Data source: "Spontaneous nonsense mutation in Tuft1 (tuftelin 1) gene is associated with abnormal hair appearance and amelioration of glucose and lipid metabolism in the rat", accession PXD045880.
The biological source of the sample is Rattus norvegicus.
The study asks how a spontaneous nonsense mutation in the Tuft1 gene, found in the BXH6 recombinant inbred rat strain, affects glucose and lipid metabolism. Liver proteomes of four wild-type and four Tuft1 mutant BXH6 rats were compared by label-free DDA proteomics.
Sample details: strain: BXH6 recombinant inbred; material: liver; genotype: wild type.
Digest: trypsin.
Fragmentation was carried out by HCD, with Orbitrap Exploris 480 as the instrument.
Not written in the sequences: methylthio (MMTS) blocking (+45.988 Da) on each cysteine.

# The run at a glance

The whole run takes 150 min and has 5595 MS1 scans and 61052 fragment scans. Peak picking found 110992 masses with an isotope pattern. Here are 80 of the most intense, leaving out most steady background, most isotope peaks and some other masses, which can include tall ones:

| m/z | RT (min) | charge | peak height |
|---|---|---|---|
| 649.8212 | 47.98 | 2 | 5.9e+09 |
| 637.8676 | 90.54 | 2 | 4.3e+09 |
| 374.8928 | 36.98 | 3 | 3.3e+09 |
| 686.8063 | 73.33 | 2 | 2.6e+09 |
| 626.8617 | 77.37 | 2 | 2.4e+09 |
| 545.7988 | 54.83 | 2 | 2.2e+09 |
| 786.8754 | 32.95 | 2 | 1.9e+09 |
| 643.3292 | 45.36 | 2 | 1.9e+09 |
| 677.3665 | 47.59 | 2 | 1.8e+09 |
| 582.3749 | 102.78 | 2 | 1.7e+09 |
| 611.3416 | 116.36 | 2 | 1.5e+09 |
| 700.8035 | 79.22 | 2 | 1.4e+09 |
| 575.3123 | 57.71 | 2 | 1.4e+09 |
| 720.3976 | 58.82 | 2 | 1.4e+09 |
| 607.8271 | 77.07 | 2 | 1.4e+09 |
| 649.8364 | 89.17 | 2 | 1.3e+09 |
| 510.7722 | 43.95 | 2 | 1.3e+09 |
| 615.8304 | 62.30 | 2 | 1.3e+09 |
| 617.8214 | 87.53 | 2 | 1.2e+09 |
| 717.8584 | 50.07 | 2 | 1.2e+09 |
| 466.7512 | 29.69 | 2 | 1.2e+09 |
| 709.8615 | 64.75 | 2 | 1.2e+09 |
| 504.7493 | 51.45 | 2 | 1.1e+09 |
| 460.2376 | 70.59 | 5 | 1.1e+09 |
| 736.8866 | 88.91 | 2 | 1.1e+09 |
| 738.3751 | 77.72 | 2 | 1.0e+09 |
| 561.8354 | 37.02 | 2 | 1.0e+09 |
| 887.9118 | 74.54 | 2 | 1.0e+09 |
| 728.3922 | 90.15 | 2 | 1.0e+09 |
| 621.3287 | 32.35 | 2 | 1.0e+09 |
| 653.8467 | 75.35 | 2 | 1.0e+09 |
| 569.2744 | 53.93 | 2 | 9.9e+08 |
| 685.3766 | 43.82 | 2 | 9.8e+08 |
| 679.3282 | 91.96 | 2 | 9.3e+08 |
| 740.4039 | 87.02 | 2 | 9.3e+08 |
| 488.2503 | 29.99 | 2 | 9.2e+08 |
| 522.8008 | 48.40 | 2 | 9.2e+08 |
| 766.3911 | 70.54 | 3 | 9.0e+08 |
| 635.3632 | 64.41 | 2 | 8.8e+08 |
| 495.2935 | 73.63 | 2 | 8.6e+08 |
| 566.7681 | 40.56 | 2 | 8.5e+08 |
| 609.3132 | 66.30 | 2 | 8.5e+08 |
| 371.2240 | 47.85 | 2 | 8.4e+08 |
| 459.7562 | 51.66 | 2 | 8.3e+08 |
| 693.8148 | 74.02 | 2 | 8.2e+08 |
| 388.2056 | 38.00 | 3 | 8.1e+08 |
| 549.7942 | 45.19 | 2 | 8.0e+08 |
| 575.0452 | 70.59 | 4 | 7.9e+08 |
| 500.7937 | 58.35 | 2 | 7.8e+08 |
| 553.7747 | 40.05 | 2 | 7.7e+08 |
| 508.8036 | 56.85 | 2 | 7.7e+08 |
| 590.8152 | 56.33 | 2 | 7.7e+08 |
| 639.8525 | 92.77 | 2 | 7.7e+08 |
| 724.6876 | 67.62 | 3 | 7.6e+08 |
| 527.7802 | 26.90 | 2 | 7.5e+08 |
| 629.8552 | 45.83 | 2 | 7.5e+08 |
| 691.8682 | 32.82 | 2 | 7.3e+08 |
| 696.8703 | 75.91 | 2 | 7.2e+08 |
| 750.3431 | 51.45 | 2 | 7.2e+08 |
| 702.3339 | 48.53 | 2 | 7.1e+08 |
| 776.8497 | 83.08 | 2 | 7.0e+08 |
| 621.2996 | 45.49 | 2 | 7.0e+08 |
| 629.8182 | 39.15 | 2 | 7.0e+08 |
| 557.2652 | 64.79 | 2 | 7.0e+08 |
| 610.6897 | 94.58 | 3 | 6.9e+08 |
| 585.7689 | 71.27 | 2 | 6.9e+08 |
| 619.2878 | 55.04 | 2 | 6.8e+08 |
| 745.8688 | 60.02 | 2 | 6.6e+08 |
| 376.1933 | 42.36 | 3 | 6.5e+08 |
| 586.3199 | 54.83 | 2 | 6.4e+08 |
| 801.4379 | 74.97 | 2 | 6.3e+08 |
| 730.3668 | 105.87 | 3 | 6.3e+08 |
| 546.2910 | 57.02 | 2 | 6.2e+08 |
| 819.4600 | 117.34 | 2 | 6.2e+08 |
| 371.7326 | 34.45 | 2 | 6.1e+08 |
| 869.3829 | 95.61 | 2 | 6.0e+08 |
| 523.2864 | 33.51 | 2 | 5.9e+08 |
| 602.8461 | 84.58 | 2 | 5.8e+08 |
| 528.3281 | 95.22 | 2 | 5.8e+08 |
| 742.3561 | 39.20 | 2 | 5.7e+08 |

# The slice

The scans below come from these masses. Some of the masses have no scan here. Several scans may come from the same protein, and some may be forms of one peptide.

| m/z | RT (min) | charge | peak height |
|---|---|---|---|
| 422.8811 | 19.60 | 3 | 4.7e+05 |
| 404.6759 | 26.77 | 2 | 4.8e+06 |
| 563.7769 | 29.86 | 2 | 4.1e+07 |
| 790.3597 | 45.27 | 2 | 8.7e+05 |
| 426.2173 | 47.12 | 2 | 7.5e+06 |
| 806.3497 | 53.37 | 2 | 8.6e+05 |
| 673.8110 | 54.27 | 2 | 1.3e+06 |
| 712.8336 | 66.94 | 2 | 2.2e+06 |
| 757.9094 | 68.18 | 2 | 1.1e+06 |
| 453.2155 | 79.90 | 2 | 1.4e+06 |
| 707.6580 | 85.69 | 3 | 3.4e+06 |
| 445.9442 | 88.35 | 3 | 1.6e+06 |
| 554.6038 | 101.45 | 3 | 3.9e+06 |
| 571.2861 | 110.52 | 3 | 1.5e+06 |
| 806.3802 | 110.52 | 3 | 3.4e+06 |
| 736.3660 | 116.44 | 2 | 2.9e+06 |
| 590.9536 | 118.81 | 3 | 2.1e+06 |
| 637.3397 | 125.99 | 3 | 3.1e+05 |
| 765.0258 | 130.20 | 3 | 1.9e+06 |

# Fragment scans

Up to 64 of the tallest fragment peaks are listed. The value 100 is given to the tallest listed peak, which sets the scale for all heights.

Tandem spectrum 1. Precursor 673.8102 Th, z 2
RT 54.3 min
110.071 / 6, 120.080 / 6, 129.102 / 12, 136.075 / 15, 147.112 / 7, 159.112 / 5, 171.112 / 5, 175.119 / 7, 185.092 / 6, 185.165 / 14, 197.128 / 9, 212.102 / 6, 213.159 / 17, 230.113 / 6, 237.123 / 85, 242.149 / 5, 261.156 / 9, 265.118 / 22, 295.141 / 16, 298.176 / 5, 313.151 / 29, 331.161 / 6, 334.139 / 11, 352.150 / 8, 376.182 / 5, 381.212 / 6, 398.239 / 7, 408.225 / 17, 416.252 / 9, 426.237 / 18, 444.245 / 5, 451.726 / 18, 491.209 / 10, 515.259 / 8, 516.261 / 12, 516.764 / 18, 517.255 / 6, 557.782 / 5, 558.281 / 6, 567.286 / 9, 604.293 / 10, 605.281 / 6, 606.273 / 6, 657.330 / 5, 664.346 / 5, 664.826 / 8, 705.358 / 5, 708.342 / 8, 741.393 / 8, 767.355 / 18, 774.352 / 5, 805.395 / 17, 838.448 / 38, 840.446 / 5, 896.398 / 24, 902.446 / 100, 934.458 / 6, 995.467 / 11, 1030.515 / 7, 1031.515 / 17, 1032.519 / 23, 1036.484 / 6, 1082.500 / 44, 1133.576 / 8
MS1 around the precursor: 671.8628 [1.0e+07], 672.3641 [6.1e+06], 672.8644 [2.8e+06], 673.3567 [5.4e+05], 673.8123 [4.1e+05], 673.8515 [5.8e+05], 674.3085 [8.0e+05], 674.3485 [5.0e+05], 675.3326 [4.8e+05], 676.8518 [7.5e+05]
Best match: TYSVEYLDDNK, probability 99%
From: Phosphatidylcholine-sterol acyltransferase (Lcat, P18424)
Labelled peaks: 129.102 = y1-H2O, 136.075 = imm. Y, 147.112 = y1, 237.123 = a2, 261.156 = y2, 265.118 = b2, 334.139 = b3-H2O, 352.150 = b3, 376.182 = y3, 491.209 = y4, 604.293 = y5, 767.355 = y6, 896.398 = y7, 995.467 = y8, 1082.500 = y9

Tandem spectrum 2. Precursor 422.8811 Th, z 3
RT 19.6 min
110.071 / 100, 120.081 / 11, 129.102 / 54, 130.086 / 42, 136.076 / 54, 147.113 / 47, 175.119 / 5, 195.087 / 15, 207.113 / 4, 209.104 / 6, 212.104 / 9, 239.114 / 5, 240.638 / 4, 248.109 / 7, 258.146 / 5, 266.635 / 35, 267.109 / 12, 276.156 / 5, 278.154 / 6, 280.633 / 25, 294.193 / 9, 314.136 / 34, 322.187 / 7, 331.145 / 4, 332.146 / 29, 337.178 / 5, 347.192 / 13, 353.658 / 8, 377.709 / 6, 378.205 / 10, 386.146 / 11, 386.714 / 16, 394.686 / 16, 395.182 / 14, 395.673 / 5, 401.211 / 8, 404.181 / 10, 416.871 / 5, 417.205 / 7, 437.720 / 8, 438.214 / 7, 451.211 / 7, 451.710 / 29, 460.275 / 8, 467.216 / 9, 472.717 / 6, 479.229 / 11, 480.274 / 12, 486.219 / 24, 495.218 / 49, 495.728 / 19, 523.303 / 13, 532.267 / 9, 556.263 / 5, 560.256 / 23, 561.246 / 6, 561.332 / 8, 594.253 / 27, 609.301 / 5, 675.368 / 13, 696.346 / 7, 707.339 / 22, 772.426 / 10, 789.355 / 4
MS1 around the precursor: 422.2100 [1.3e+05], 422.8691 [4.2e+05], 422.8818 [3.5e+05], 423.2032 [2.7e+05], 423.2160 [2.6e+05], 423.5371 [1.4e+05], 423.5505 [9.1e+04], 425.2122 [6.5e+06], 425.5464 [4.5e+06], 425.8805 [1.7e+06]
Best match: HGHYPNTIAEK, probability 99%
From: Phosphoinositide-3-kinase adaptor protein 1 (Pik3ap1, F1M784)
Labelled peaks: 110.071 = imm. H, 129.102 = y1-H2O, 130.086 = y1-NH3, 136.076 = imm. Y, 147.113 = y1, 195.087 = b2, 212.104 = internal-PN, 248.109 = b4(2+), 258.146 = y2-H2O, 276.156 = y2, 314.136 = b3-H2O, 332.146 = b3, 347.192 = y3, 353.658 = b6(2+), 377.709 = y7-H2O(2+), 378.205 = y7-NH3(2+), 386.714 = y7(2+), 395.673 = b7-NH3(2+), 404.181 = b7(2+), 416.871 = p-H2O(3+), 417.205 = p-NH3(3+), 451.710 = b8-H2O(2+), 460.275 = y4, 561.332 = y5, 675.368 = y6, 772.426 = y7

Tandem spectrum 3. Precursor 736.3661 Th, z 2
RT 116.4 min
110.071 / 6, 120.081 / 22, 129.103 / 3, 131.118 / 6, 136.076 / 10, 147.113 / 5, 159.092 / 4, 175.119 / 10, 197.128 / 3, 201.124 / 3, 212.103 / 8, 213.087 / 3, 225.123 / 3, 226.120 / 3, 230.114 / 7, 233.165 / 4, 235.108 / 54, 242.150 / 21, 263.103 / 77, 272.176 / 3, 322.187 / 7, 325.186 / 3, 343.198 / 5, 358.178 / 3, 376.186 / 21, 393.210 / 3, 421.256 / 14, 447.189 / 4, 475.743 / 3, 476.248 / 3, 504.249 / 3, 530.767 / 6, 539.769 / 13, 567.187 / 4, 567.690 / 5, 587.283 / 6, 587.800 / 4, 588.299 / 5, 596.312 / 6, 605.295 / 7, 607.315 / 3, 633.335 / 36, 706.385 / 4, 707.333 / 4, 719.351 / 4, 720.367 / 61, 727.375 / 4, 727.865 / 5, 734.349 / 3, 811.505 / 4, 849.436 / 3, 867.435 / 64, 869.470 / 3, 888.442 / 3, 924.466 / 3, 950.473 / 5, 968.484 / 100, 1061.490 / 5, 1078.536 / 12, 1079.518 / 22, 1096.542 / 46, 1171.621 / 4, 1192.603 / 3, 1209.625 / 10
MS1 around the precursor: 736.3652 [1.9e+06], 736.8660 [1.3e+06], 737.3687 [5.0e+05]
Best match: DFLQTFSPDVFR, probability 99%
From: cysteine--tRNA ligase (Cars2, A0A8I5ZXZ9)
Labelled peaks: 120.081 = imm. F, 175.119 = y1, 212.103 = internal-QT-H2O, 213.087 = internal-PD, 230.114 = internal-QT, 235.108 = a2, 242.150 = internal-LQ, 263.103 = b2, 322.187 = y2, 325.186 = internal-LQT-H2O, 343.198 = internal-LQT, 358.178 = b3-H2O, 376.186 = b3, 421.256 = y3, 447.189 = internal-FSPD, 475.743 = y8-H2O(2+), 476.248 = a4, 504.249 = b4, 539.769 = y9-H2O(2+), 587.283 = b5-H2O, 596.312 = y10-H2O(2+), 605.295 = b5, 633.335 = y5, 720.367 = y6, 734.349 = b6-H2O, 867.435 = y7, 950.473 = y8-H2O, 968.484 = y8, 1078.536 = y9-H2O, 1079.518 = y9-NH3, 1096.542 = y9, 1192.603 = y10-NH3, 1209.625 = y10

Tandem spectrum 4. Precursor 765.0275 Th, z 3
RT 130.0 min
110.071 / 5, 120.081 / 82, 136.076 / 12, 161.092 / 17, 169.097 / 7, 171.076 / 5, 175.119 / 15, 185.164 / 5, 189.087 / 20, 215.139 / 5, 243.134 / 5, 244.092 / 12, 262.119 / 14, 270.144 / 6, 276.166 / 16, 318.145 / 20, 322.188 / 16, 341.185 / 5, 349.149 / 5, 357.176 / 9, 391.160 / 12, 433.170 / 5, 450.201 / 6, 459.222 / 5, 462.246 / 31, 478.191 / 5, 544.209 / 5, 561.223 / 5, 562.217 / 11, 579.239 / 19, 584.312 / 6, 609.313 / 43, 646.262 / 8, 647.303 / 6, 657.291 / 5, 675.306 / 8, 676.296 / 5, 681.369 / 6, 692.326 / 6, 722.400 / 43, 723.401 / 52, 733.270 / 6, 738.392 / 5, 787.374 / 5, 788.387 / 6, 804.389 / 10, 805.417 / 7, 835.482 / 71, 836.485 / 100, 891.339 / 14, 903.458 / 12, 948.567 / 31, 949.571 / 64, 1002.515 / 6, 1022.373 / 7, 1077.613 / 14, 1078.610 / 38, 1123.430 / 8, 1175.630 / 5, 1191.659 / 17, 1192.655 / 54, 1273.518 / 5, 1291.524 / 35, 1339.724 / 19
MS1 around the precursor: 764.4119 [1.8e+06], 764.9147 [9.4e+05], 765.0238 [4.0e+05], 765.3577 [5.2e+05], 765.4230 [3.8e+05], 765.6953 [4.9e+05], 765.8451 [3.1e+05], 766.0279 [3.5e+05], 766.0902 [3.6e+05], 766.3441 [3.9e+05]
Best match: LEGGVAYNVVPATMSACFDFR, probability 90%
From: Aminoacylase-1A (Acy1a, Q6AYS7) (or a close relative)
Labelled peaks: 120.081 = imm. F, 136.076 = imm. Y, 175.119 = y1, 215.139 = a2, 243.134 = b2, 244.092 = internal-EGG, 270.144 = internal-PAT, 322.188 = y2, 349.149 = internal-AYN, 357.176 = b4, 391.160 = internal-ATMS, 562.217 = y9(2+), 646.262 = y11(2+), 733.270 = y5, 787.374 = b8-NH3, 804.389 = b8, 891.339 = y7, 903.458 = b9, 1002.515 = b10, 1022.373 = y8, 1123.430 = y9, 1273.518 = y11-H2O, 1291.524 = y11
Looks chimeric with: TSFNEILLFWTR (2+), giving 189.087 = b2, 276.166 = y2, 462.246 = y3, 579.239 = b5, 609.313 = y4, 692.326 = b6, 722.400 = y5, 835.482 = y6, 948.567 = y7

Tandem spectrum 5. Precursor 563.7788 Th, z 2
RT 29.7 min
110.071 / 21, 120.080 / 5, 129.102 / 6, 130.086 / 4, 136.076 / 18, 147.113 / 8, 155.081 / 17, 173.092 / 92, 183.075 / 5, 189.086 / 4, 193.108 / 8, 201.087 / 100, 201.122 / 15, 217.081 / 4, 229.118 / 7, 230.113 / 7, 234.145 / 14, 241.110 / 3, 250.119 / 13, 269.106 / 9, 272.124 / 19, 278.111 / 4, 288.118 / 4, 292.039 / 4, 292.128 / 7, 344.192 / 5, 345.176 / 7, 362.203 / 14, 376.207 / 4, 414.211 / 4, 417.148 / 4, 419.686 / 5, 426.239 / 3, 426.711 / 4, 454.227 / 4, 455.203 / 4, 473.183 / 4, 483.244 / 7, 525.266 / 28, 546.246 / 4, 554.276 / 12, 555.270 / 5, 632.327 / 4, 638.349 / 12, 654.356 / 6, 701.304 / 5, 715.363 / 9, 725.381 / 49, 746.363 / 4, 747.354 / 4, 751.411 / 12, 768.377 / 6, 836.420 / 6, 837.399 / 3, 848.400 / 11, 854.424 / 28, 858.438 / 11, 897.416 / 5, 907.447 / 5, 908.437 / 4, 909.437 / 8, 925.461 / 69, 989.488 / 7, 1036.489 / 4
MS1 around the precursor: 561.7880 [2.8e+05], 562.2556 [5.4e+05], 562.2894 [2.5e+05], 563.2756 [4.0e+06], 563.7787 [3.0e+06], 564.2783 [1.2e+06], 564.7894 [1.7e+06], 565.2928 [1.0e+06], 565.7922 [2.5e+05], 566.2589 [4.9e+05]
Best match: AEAESLYQSK at M+1, probability 90%
From: Keratin, type II cytoskeletal 1 (KRT1, P04264, Homo sapiens) (or a close relative), a common contaminant
Labelled peaks: 129.102 = y1-H2O, 130.086 = y1-NH3, 136.076 = imm. Y, 147.113 = y1, 173.092 = a2, 183.075 = b2-H2O, 189.086 = internal-ES-CO, 201.087 = b2, 201.122 = internal-SL, 217.081 = internal-ES, 234.145 = y2, 272.124 = b3, 288.118 = internal-AES, 292.128 = internal-YQ, 344.192 = y3-H2O, 345.176 = y3-NH3, 362.203 = y3, 454.227 = y8-H2O(2+), 525.266 = y4, 638.349 = y5, 725.381 = y6, 836.420 = y7-H2O, 837.399 = y7-NH3, 854.424 = y7, 907.447 = y8-H2O, 908.437 = y8-NH3, 909.437 = y8-NH3 M+1, 925.461 = y8, 1036.489 = y9-H2O

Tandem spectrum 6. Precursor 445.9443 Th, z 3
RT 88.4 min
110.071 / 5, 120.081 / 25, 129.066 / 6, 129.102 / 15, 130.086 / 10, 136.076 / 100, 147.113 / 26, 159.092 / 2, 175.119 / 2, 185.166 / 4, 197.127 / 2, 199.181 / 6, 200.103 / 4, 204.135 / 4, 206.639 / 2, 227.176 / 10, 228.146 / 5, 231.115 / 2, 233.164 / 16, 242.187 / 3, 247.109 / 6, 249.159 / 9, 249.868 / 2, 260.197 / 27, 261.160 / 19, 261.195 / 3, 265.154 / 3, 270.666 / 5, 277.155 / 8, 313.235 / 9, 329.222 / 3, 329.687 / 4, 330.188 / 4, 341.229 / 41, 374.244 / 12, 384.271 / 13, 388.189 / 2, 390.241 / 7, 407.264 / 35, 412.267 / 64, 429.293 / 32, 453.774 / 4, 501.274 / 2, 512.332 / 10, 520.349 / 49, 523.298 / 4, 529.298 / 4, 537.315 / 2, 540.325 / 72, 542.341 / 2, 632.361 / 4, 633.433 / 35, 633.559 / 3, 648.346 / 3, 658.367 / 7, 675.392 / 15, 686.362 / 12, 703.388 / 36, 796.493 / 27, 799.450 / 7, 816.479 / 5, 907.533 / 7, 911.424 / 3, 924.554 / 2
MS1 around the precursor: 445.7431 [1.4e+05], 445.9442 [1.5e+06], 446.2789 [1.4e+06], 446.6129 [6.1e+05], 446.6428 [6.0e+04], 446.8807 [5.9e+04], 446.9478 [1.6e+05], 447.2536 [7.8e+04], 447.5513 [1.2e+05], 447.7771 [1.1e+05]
Best match: RALAQYLLFLK, probability 99%
From: Peroxisomal membrane protein 2 (Pxmp2, G3V9N2)
Labelled peaks: 120.081 = imm. F, 129.102 = y1-H2O, 130.086 = y1-NH3, 136.076 = imm. Y, 147.113 = y1, 199.181 = internal-LL-CO, 200.103 = internal-AQ, 204.135 = y3(2+), 206.639 = b4(2+), 227.176 = internal-LL, 228.146 = b2, 233.164 = internal-LF-CO, 242.187 = y2-H2O, 249.159 = internal-YL-CO, 260.197 = y2, 261.160 = internal-LF, 270.666 = b5(2+), 277.155 = internal-YL, 313.235 = a3, 341.229 = b3, 374.244 = internal-LLF, 384.271 = a4, 390.241 = y3-NH3, 407.264 = y3, 412.267 = b4, 512.332 = a5, 520.349 = y4, 523.298 = b5-NH3, 540.325 = b5, 633.433 = y5, 675.392 = a6, 686.362 = b6-NH3, 703.388 = b6, 796.493 = y6, 799.450 = b7-NH3, 816.479 = b7, 907.533 = y7-NH3, 924.554 = y7

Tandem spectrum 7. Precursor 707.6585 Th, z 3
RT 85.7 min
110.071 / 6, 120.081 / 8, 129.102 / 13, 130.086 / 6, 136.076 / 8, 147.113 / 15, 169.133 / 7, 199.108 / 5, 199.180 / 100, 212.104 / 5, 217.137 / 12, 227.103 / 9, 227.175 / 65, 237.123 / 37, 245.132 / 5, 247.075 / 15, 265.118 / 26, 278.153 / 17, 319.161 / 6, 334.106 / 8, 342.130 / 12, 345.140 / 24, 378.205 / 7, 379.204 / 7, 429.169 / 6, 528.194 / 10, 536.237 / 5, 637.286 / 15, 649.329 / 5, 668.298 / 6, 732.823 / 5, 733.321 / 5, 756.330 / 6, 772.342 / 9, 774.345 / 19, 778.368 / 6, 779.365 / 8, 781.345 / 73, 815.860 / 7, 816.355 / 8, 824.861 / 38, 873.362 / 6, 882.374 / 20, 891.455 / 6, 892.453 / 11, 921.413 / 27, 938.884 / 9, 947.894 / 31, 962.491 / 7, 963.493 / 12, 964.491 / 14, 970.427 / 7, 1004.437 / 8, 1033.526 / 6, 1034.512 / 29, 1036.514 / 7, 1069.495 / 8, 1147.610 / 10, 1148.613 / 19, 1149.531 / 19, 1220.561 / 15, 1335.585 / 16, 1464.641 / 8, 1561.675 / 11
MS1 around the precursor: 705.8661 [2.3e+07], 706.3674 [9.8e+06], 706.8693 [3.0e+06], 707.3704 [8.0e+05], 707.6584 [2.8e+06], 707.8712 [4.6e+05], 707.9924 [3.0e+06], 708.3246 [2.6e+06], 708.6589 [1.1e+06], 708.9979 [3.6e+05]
Best match: ILMDSPEDADIFHTEEMK, probability 99%
From: 5'-AMP-activated protein kinase subunit beta-1 (Prkab1, P80386)
Labelled peaks: 110.071 = imm. H, 120.081 = imm. F, 129.102 = y1-H2O, 130.086 = y1-NH3, 147.113 = y1, 199.108 = internal-PE-CO, 199.180 = a2, 217.137 = internal-LM-CO, 227.103 = internal-PE, 227.175 = b2, 245.132 = internal-LM, 247.075 = internal-MD, 278.153 = y2, 334.106 = internal-MDS, 342.130 = internal-PED, 528.194 = internal-PEDAD, 536.237 = y4, 637.286 = y5, 668.298 = y11(2+), 732.823 = y12(2+), 733.321 = y12(2+) M+1, 756.330 = y6-H2O, 772.342 = y13-H2O(2+), 774.345 = y6, 781.345 = y13(2+), 815.860 = y14-H2O(2+), 816.355 = y14-NH3(2+), 824.861 = y14(2+), 873.362 = y15-H2O(2+), 882.374 = y15(2+), 921.413 = y7, 938.884 = y16-H2O(2+), 947.894 = y16(2+), 1004.437 = y17(2+), 1149.531 = y9, 1220.561 = y10, 1335.585 = y11, 1464.641 = y12, 1561.675 = y13

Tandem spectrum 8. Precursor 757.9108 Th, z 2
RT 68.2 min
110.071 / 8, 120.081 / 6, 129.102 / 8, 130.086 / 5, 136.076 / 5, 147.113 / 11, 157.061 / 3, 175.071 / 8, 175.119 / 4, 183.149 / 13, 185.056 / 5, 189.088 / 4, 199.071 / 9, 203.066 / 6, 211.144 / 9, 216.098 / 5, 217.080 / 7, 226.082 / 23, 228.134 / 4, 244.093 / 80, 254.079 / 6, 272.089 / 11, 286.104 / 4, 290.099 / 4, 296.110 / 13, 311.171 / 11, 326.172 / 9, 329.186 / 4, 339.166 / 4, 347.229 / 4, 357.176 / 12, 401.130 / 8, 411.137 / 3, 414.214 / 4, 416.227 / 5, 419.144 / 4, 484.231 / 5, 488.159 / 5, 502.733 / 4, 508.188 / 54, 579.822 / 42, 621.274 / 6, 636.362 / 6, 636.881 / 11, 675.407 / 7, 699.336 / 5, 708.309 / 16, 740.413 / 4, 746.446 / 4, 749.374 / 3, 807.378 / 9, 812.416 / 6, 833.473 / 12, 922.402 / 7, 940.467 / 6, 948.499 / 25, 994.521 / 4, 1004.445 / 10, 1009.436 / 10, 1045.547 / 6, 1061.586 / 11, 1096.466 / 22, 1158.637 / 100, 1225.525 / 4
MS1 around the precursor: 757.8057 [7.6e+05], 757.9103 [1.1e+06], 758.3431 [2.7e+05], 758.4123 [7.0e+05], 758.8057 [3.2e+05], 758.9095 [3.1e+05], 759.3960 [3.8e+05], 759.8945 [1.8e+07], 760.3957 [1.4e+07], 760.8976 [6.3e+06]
Best match: ENIPLDSASQITVK, probability 99%
From: Ubiquitin carboxyl-terminal hydrolase 16 (Usp16, Q2KJ09)
Labelled peaks: 129.102 = y1-H2O, 130.086 = y1-NH3, 147.113 = y1, 183.149 = internal-IP-CO, 211.144 = internal-IP, 216.098 = a2, 226.082 = b2-H2O, 228.134 = internal-NI, 244.093 = b2, 326.172 = internal-PLD, 329.186 = a3, 339.166 = b3-H2O, 347.229 = y3, 357.176 = b3, 579.822 = y11(2+), 636.362 = y12(2+), 675.407 = y6, 746.446 = y7, 833.473 = y8, 948.499 = y9, 1061.586 = y10, 1158.637 = y11
Looks chimeric with: DSSESSDVSLPDCK (2+), giving 203.066 = b2, 290.099 = b3, 296.110 = y2, 411.137 = y3, 419.144 = b4, 508.188 = y4, 621.274 = y5, 708.309 = y6, 807.378 = y7, 922.402 = y8, 1009.436 = y9, 1096.466 = y10

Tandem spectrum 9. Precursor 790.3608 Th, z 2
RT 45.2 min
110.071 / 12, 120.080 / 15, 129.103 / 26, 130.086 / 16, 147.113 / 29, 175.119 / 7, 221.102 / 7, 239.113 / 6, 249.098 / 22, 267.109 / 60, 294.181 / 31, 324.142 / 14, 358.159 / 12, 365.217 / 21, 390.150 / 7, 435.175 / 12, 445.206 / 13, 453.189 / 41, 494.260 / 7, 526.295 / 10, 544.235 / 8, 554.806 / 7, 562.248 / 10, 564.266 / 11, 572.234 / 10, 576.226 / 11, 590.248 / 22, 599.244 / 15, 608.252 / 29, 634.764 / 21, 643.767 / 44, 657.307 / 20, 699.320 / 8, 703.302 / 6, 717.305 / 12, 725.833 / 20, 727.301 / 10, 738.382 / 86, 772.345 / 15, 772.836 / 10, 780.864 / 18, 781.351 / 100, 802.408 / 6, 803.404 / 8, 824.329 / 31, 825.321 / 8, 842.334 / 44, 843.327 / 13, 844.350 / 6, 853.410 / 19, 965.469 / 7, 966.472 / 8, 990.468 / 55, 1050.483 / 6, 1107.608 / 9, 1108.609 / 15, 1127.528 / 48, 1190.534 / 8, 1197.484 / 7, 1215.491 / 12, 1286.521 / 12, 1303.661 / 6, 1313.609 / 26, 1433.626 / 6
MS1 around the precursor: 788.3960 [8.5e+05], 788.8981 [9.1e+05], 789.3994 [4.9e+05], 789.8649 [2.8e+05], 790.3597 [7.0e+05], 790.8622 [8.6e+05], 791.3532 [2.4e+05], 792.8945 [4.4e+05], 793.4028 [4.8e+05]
Best match: EHWHHDPFEAFK, probability 99%
From: Aminoacylase-1A (Acy1a, Q6AYS7)
Labelled peaks: 110.071 = imm. H, 120.080 = imm. F, 129.103 = y1-H2O, 130.086 = y1-NH3, 147.113 = y1, 239.113 = a2, 249.098 = b2-H2O, 267.109 = b2, 294.181 = y2, 365.217 = y3, 390.150 = internal-HHD, 435.175 = b3-H2O, 445.206 = internal-PFEA, 453.189 = b3, 494.260 = y4, 562.248 = a4, 564.266 = y9(2+), 572.234 = b4-H2O, 590.248 = b4, 599.244 = b9-H2O(2+), 608.252 = b9(2+), 634.764 = b10-H2O(2+), 643.767 = b10(2+), 657.307 = y10(2+), 717.305 = b11(2+), 725.833 = y11(2+), 727.301 = b5, 738.382 = y6, 781.351 = p-H2O(2+), 824.329 = b6-H2O, 842.334 = b6, 853.410 = y7, 990.468 = y8, 1127.528 = y9, 1197.484 = b9-H2O, 1215.491 = b9, 1286.521 = b10, 1313.609 = y10

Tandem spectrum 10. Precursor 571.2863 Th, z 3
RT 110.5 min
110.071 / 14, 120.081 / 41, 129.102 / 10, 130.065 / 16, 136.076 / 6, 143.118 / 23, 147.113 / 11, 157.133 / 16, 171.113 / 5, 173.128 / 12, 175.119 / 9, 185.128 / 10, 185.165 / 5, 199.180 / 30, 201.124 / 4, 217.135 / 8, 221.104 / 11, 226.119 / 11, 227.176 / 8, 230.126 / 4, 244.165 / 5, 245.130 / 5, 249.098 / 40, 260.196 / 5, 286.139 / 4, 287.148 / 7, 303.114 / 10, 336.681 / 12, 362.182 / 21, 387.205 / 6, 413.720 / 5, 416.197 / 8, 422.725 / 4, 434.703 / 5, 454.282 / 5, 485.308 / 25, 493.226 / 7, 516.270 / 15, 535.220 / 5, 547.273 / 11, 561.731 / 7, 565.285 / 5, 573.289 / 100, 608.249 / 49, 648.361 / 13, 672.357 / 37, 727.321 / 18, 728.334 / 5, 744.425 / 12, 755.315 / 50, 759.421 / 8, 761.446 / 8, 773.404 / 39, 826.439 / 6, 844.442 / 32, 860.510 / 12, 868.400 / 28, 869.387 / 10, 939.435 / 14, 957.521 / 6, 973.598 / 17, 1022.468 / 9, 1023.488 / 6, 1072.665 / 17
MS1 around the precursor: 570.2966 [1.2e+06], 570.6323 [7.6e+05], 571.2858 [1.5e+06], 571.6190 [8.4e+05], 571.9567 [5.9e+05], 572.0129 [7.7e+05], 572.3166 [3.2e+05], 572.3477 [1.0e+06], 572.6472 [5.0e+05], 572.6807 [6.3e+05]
Best match: [-17.0265]-QHLMDFLATVGGHFR, probability 99%
From: Tyrosine--tRNA ligase, mitochondrial (Yars2, Q5I0L3)
Labelled peaks: 110.071 = imm. H, 120.081 = imm. F, 157.133 = internal-LA-CO, 173.128 = internal-TV-CO, 175.119 = y1, 185.128 = internal-LA, 201.124 = internal-TV, 217.135 = internal-LM-CO, 221.104 = a2, 230.126 = y3(2+), 245.130 = internal-LM, 249.098 = b2, 287.148 = y5(2+), 336.681 = y6(2+), 362.182 = b3, 387.205 = y7(2+), 413.720 = y8-H2O(2+), 422.725 = y8(2+), 434.703 = b7(2+), 493.226 = b4, 516.270 = y4, 565.285 = p-H2O(3+), 573.289 = y5, 608.249 = b5, 672.357 = y6, 727.321 = a6, 755.315 = b6, 773.404 = y7, 826.439 = y8-H2O, 844.442 = y8, 868.400 = b7, 939.435 = b8, 957.521 = y9, 1022.468 = b9-H2O
Looks chimeric with: LLGNMIVIVLGHHLGK (3+), giving 147.113 = y1, 227.176 = b2, 648.361 = y6, 761.446 = y7, 860.510 = y8, 973.598 = y9, 1072.665 = y10

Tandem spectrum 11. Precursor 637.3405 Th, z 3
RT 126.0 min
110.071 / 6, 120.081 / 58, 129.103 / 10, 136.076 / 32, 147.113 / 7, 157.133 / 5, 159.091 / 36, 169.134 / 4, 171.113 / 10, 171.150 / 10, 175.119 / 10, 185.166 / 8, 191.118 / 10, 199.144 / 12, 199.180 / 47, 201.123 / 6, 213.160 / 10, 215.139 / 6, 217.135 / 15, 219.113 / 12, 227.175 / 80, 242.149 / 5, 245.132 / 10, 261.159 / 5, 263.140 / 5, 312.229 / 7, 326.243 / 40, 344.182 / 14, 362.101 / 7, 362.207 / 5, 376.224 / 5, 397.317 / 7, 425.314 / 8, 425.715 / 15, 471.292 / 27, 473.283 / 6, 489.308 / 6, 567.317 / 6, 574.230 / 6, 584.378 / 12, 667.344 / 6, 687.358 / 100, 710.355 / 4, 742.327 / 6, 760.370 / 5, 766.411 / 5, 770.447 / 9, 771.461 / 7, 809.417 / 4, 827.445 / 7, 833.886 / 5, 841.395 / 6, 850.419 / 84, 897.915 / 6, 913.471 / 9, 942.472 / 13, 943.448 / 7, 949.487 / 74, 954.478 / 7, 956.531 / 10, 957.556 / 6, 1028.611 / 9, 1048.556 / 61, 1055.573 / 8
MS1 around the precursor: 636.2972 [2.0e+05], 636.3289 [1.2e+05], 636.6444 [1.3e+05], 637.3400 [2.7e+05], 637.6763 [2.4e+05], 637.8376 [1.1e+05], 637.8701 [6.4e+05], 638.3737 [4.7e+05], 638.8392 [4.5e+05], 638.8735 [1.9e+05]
Best match: QANEMPAVLWWLPVQK, probability 90%
From: Inactive C-alpha-formylglycine-generating enzyme 2 (Sumf2, A6J0P7)
Labelled peaks: 129.103 = y1-H2O, 147.113 = y1, 159.091 = imm. W, 471.292 = y4, 574.230 = b5, 584.378 = y5, 742.327 = b7, 770.447 = y6, 841.395 = b8, 954.478 = b9, 956.531 = y7

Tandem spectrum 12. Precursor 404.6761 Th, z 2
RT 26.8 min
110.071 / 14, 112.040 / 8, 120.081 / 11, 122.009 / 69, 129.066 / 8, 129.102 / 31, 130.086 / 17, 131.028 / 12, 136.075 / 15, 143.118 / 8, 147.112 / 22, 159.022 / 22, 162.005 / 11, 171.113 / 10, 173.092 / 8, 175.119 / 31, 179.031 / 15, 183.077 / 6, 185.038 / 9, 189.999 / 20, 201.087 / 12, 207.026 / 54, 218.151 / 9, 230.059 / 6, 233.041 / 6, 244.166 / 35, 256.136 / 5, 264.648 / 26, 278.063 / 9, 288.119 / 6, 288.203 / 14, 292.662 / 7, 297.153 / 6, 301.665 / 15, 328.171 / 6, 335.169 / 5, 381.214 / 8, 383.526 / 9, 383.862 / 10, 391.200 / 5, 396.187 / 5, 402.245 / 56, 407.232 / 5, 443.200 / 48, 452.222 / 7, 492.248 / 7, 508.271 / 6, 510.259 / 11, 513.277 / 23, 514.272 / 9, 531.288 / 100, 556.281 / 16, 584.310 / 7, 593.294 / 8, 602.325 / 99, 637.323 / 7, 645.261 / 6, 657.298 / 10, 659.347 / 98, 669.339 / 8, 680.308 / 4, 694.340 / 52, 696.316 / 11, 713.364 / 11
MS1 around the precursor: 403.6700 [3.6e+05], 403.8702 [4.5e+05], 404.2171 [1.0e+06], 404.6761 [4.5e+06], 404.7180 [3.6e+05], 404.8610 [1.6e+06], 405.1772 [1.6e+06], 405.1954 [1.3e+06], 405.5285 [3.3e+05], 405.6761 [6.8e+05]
Best match: CGAENIR, probability 99%
From: Ferrochelatase (Fech, A0A8I6GEM4)
Labelled peaks: 122.009 = a1, 129.066 = internal-GA, 173.092 = internal-AE-CO, 175.119 = y1, 179.031 = a2, 183.077 = internal-AE-H2O, 201.087 = internal-AE, 207.026 = b2, 278.063 = b3, 288.203 = y2, 292.662 = y5-H2O(2+), 301.665 = y5(2+), 402.245 = y3, 513.277 = y4-H2O, 531.288 = y4, 584.310 = y5-H2O, 602.325 = y5, 659.347 = y6
Looks chimeric with: GRNDLM[+15.9949]EYAK (3+), giving 147.112 = y1, 218.151 = y2, 328.171 = b3, 381.214 = y3, 443.200 = b4, 510.259 = y4, 556.281 = b5

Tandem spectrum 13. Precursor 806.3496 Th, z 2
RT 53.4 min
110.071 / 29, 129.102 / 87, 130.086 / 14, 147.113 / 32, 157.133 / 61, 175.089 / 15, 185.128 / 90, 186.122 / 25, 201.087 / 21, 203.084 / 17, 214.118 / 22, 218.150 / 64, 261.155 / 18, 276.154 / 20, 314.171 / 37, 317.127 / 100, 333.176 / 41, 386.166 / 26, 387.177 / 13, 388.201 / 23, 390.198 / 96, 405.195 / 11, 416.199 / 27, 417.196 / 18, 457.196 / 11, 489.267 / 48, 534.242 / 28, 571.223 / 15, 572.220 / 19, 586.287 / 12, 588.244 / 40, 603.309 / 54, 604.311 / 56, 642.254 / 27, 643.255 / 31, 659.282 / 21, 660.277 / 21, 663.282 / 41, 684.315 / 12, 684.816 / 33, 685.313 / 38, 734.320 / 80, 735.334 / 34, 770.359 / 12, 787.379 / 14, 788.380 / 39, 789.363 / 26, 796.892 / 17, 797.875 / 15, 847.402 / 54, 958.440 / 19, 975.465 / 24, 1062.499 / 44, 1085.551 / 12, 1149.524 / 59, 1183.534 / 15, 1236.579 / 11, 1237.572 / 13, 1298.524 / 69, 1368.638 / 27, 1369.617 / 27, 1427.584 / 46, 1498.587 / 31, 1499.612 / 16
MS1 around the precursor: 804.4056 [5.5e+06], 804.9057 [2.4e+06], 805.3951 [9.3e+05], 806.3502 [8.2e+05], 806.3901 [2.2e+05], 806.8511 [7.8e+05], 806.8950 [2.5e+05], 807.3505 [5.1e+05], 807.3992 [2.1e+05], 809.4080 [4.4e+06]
Best match: IAECSSQLAEEEEK, probability 99%
From: Myosin-10 (Myh10, Q9JLT0)
Labelled peaks: 129.102 = y1-H2O, 130.086 = y1-NH3, 147.113 = y1, 157.133 = a2, 185.128 = b2, 276.154 = y2, 314.171 = b3, 405.195 = y3, 534.242 = y4, 663.282 = y5, 734.320 = y6, 847.402 = y7, 958.440 = y8-NH3, 975.465 = y8, 1062.499 = y9, 1149.524 = y10, 1298.524 = y11, 1427.584 = y12, 1498.587 = y13

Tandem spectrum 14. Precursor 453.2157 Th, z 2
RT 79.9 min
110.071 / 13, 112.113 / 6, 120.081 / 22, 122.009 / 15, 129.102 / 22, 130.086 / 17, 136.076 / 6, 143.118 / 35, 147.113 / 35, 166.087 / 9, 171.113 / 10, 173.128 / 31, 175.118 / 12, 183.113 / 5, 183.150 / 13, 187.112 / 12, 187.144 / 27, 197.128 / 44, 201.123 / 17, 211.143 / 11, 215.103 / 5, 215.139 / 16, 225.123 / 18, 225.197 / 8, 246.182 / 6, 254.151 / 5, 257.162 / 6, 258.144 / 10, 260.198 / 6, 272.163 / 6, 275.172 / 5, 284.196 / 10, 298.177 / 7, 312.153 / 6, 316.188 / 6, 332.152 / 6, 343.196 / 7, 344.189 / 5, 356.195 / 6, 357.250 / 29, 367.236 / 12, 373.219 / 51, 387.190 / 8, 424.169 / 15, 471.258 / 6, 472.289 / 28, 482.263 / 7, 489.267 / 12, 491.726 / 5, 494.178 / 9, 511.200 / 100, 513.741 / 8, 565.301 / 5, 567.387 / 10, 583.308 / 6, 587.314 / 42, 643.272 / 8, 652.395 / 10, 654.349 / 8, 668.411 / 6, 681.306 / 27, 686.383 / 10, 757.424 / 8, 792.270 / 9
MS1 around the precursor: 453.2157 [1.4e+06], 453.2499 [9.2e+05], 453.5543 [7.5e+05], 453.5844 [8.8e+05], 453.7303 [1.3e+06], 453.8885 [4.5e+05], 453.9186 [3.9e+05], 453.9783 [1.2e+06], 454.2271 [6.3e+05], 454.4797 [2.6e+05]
Best match: [-17.0265]-QLGLSCQK, probability 99%
From: Aminoacylase-1A (Acy1a, Q6AYS7)
Labelled peaks: 129.102 = y1-H2O, 130.086 = y1-NH3, 147.113 = y1, 197.128 = a2, 225.123 = b2, 254.151 = a3, 257.162 = y2-H2O, 258.144 = y2-NH3, 275.172 = y2, 284.196 = internal-LGL, 332.152 = y6-H2O(2+), 424.169 = y3, 482.263 = b5, 494.178 = y4-NH3, 511.200 = y4, 681.306 = y6
Looks chimeric with: SLADLTAVDVPTR (3+), giving 175.118 = y1, 201.123 = b2, 272.163 = b3, 373.219 = y3, 387.190 = b4, 472.289 = y4, 587.314 = y5, 686.383 = y6, 757.424 = y7

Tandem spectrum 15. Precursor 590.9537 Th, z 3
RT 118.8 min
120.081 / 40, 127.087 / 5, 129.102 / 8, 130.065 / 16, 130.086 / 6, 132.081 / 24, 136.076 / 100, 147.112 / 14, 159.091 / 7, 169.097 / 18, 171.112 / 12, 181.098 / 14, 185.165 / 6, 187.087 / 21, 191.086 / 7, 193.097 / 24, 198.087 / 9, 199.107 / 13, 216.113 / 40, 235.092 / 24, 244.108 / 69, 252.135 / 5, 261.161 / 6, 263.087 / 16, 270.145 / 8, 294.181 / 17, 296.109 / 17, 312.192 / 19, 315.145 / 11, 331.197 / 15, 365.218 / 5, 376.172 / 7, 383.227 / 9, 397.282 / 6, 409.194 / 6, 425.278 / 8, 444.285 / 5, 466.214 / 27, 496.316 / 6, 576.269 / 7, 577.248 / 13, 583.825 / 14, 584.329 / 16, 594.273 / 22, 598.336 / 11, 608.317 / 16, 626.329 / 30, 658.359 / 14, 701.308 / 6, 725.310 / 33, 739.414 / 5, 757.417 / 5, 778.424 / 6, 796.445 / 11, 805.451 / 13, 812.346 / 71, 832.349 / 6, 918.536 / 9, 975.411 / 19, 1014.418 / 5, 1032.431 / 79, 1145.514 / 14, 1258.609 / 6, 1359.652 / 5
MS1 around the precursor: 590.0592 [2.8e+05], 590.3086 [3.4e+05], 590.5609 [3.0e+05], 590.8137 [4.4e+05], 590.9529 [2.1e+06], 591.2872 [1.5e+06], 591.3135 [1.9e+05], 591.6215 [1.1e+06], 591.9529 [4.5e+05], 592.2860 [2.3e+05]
Best match: GWAPTLIGYSMQGLCK, probability 99%
From: Solute carrier family 25 member 3 (Slc25a3, P16036)
Labelled peaks: 129.102 = y1-H2O, 130.086 = y1-NH3, 136.076 = imm. Y, 147.112 = y1, 159.091 = imm. W, 169.097 = internal-AP, 171.112 = internal-IG, 181.098 = internal-PT-H2O, 199.107 = internal-PT, 216.113 = a2, 235.092 = internal-LC-CO, 244.108 = b2, 252.135 = internal-APT-H2O, 263.087 = internal-LC, 270.145 = internal-APT, 294.181 = internal-PTL-H2O, 296.109 = y2, 312.192 = internal-PTL, 315.145 = b3, 383.227 = internal-APTL, 409.194 = y3, 425.278 = internal-PTLI, 466.214 = y4, 577.248 = y5-NH3, 594.273 = y5, 598.336 = a6, 608.317 = b6-H2O, 626.329 = b6, 725.310 = y6, 739.414 = b7, 778.424 = b8-H2O, 812.346 = y7, 975.411 = y8, 1014.418 = y9-H2O, 1032.431 = y9, 1145.514 = y10, 1258.609 = y11, 1359.652 = y12

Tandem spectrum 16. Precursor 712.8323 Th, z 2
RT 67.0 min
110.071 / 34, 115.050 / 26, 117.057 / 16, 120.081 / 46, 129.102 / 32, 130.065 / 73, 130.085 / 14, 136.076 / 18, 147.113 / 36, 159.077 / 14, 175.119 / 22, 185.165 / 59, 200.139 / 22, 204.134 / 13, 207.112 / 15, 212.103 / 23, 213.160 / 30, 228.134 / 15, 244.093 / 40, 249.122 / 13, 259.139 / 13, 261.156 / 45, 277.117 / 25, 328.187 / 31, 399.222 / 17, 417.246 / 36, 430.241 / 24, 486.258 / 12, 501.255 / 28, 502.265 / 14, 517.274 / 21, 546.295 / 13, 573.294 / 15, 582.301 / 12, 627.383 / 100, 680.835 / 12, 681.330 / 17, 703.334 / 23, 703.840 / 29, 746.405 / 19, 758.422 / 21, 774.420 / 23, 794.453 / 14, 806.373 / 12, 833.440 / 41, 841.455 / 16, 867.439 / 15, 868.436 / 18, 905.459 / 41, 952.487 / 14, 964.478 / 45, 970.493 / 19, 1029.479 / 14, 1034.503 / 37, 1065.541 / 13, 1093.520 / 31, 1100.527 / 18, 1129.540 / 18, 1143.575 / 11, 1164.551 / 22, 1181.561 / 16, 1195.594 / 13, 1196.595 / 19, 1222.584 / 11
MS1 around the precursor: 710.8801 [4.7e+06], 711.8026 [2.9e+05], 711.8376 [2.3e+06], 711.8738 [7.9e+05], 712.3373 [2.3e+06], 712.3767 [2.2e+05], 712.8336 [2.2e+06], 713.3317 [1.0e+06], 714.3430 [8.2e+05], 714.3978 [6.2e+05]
Best match: GGEFEMM[+15.9949]PLGVNK, probability 50%; else GGEFEM[+15.9949]MPLGVNK, probability 45%
These differ only in where the modification sits.
From: Murinoglobulin-1 (Mug1, Q03626)
Labelled peaks (first sequence): 115.050 = b2, 120.081 = imm. F, 129.102 = y1-H2O, 130.085 = y1-NH3, 147.113 = y1, 244.093 = b3, 261.156 = y2, 417.246 = y4, 627.383 = y6, 680.835 = p-CH4SO(2+), 774.420 = y7, 905.459 = y8, 1034.503 = y9, 1164.551 = y10-NH3, 1181.561 = y10

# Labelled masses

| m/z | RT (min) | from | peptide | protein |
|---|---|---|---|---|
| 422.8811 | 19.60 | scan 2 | HGHYPNTIAEK | Pik3ap1 |
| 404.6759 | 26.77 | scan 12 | CGAENIR | Fech |
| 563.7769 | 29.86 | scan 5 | AEAESLYQSK at M+1 | KRT1 of Homo sapiens (or a close relative), a contaminant |
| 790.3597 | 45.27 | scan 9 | EHWHHDPFEAFK | Acy1a |
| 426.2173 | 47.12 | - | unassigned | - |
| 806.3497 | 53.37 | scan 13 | IAECSSQLAEEEEK | Myh10 |
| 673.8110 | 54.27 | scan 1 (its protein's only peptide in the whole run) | TYSVEYLDDNK | Lcat (rests on one peptide) |
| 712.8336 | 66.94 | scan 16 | GGEFEMM[+15.9949]PLGVNK (site uncertain) | Mug1 |
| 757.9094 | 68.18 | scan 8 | ENIPLDSASQITVK | Usp16 |
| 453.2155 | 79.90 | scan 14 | [-17.0265]-QLGLSCQK | Acy1a |
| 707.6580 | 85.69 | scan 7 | ILMDSPEDADIFHTEEMK | Prkab1 |
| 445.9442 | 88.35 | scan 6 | RALAQYLLFLK | Pxmp2 |
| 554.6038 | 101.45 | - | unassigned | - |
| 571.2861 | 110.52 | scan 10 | [-17.0265]-QHLMDFLATVGGHFR | Yars2 |
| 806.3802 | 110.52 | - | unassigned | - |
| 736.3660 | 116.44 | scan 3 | DFLQTFSPDVFR | Cars2 |
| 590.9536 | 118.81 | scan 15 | GWAPTLIGYSMQGLCK | Slc25a3 |
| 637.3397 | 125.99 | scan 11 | QANEMPAVLWWLPVQK | Sumf2 |
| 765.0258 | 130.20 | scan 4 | LEGGVAYNVVPATMSACFDFR | Acy1a (or a close relative) |

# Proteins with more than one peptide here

- Scans 4, 9 and 14: 3 peptides of Aminoacylase-1A (Acy1a, Q6AYS7). These scans cover residues 44-51, 89-100 and 256-276 of its 408 residues. 1 of the peptides could also come from a close relative.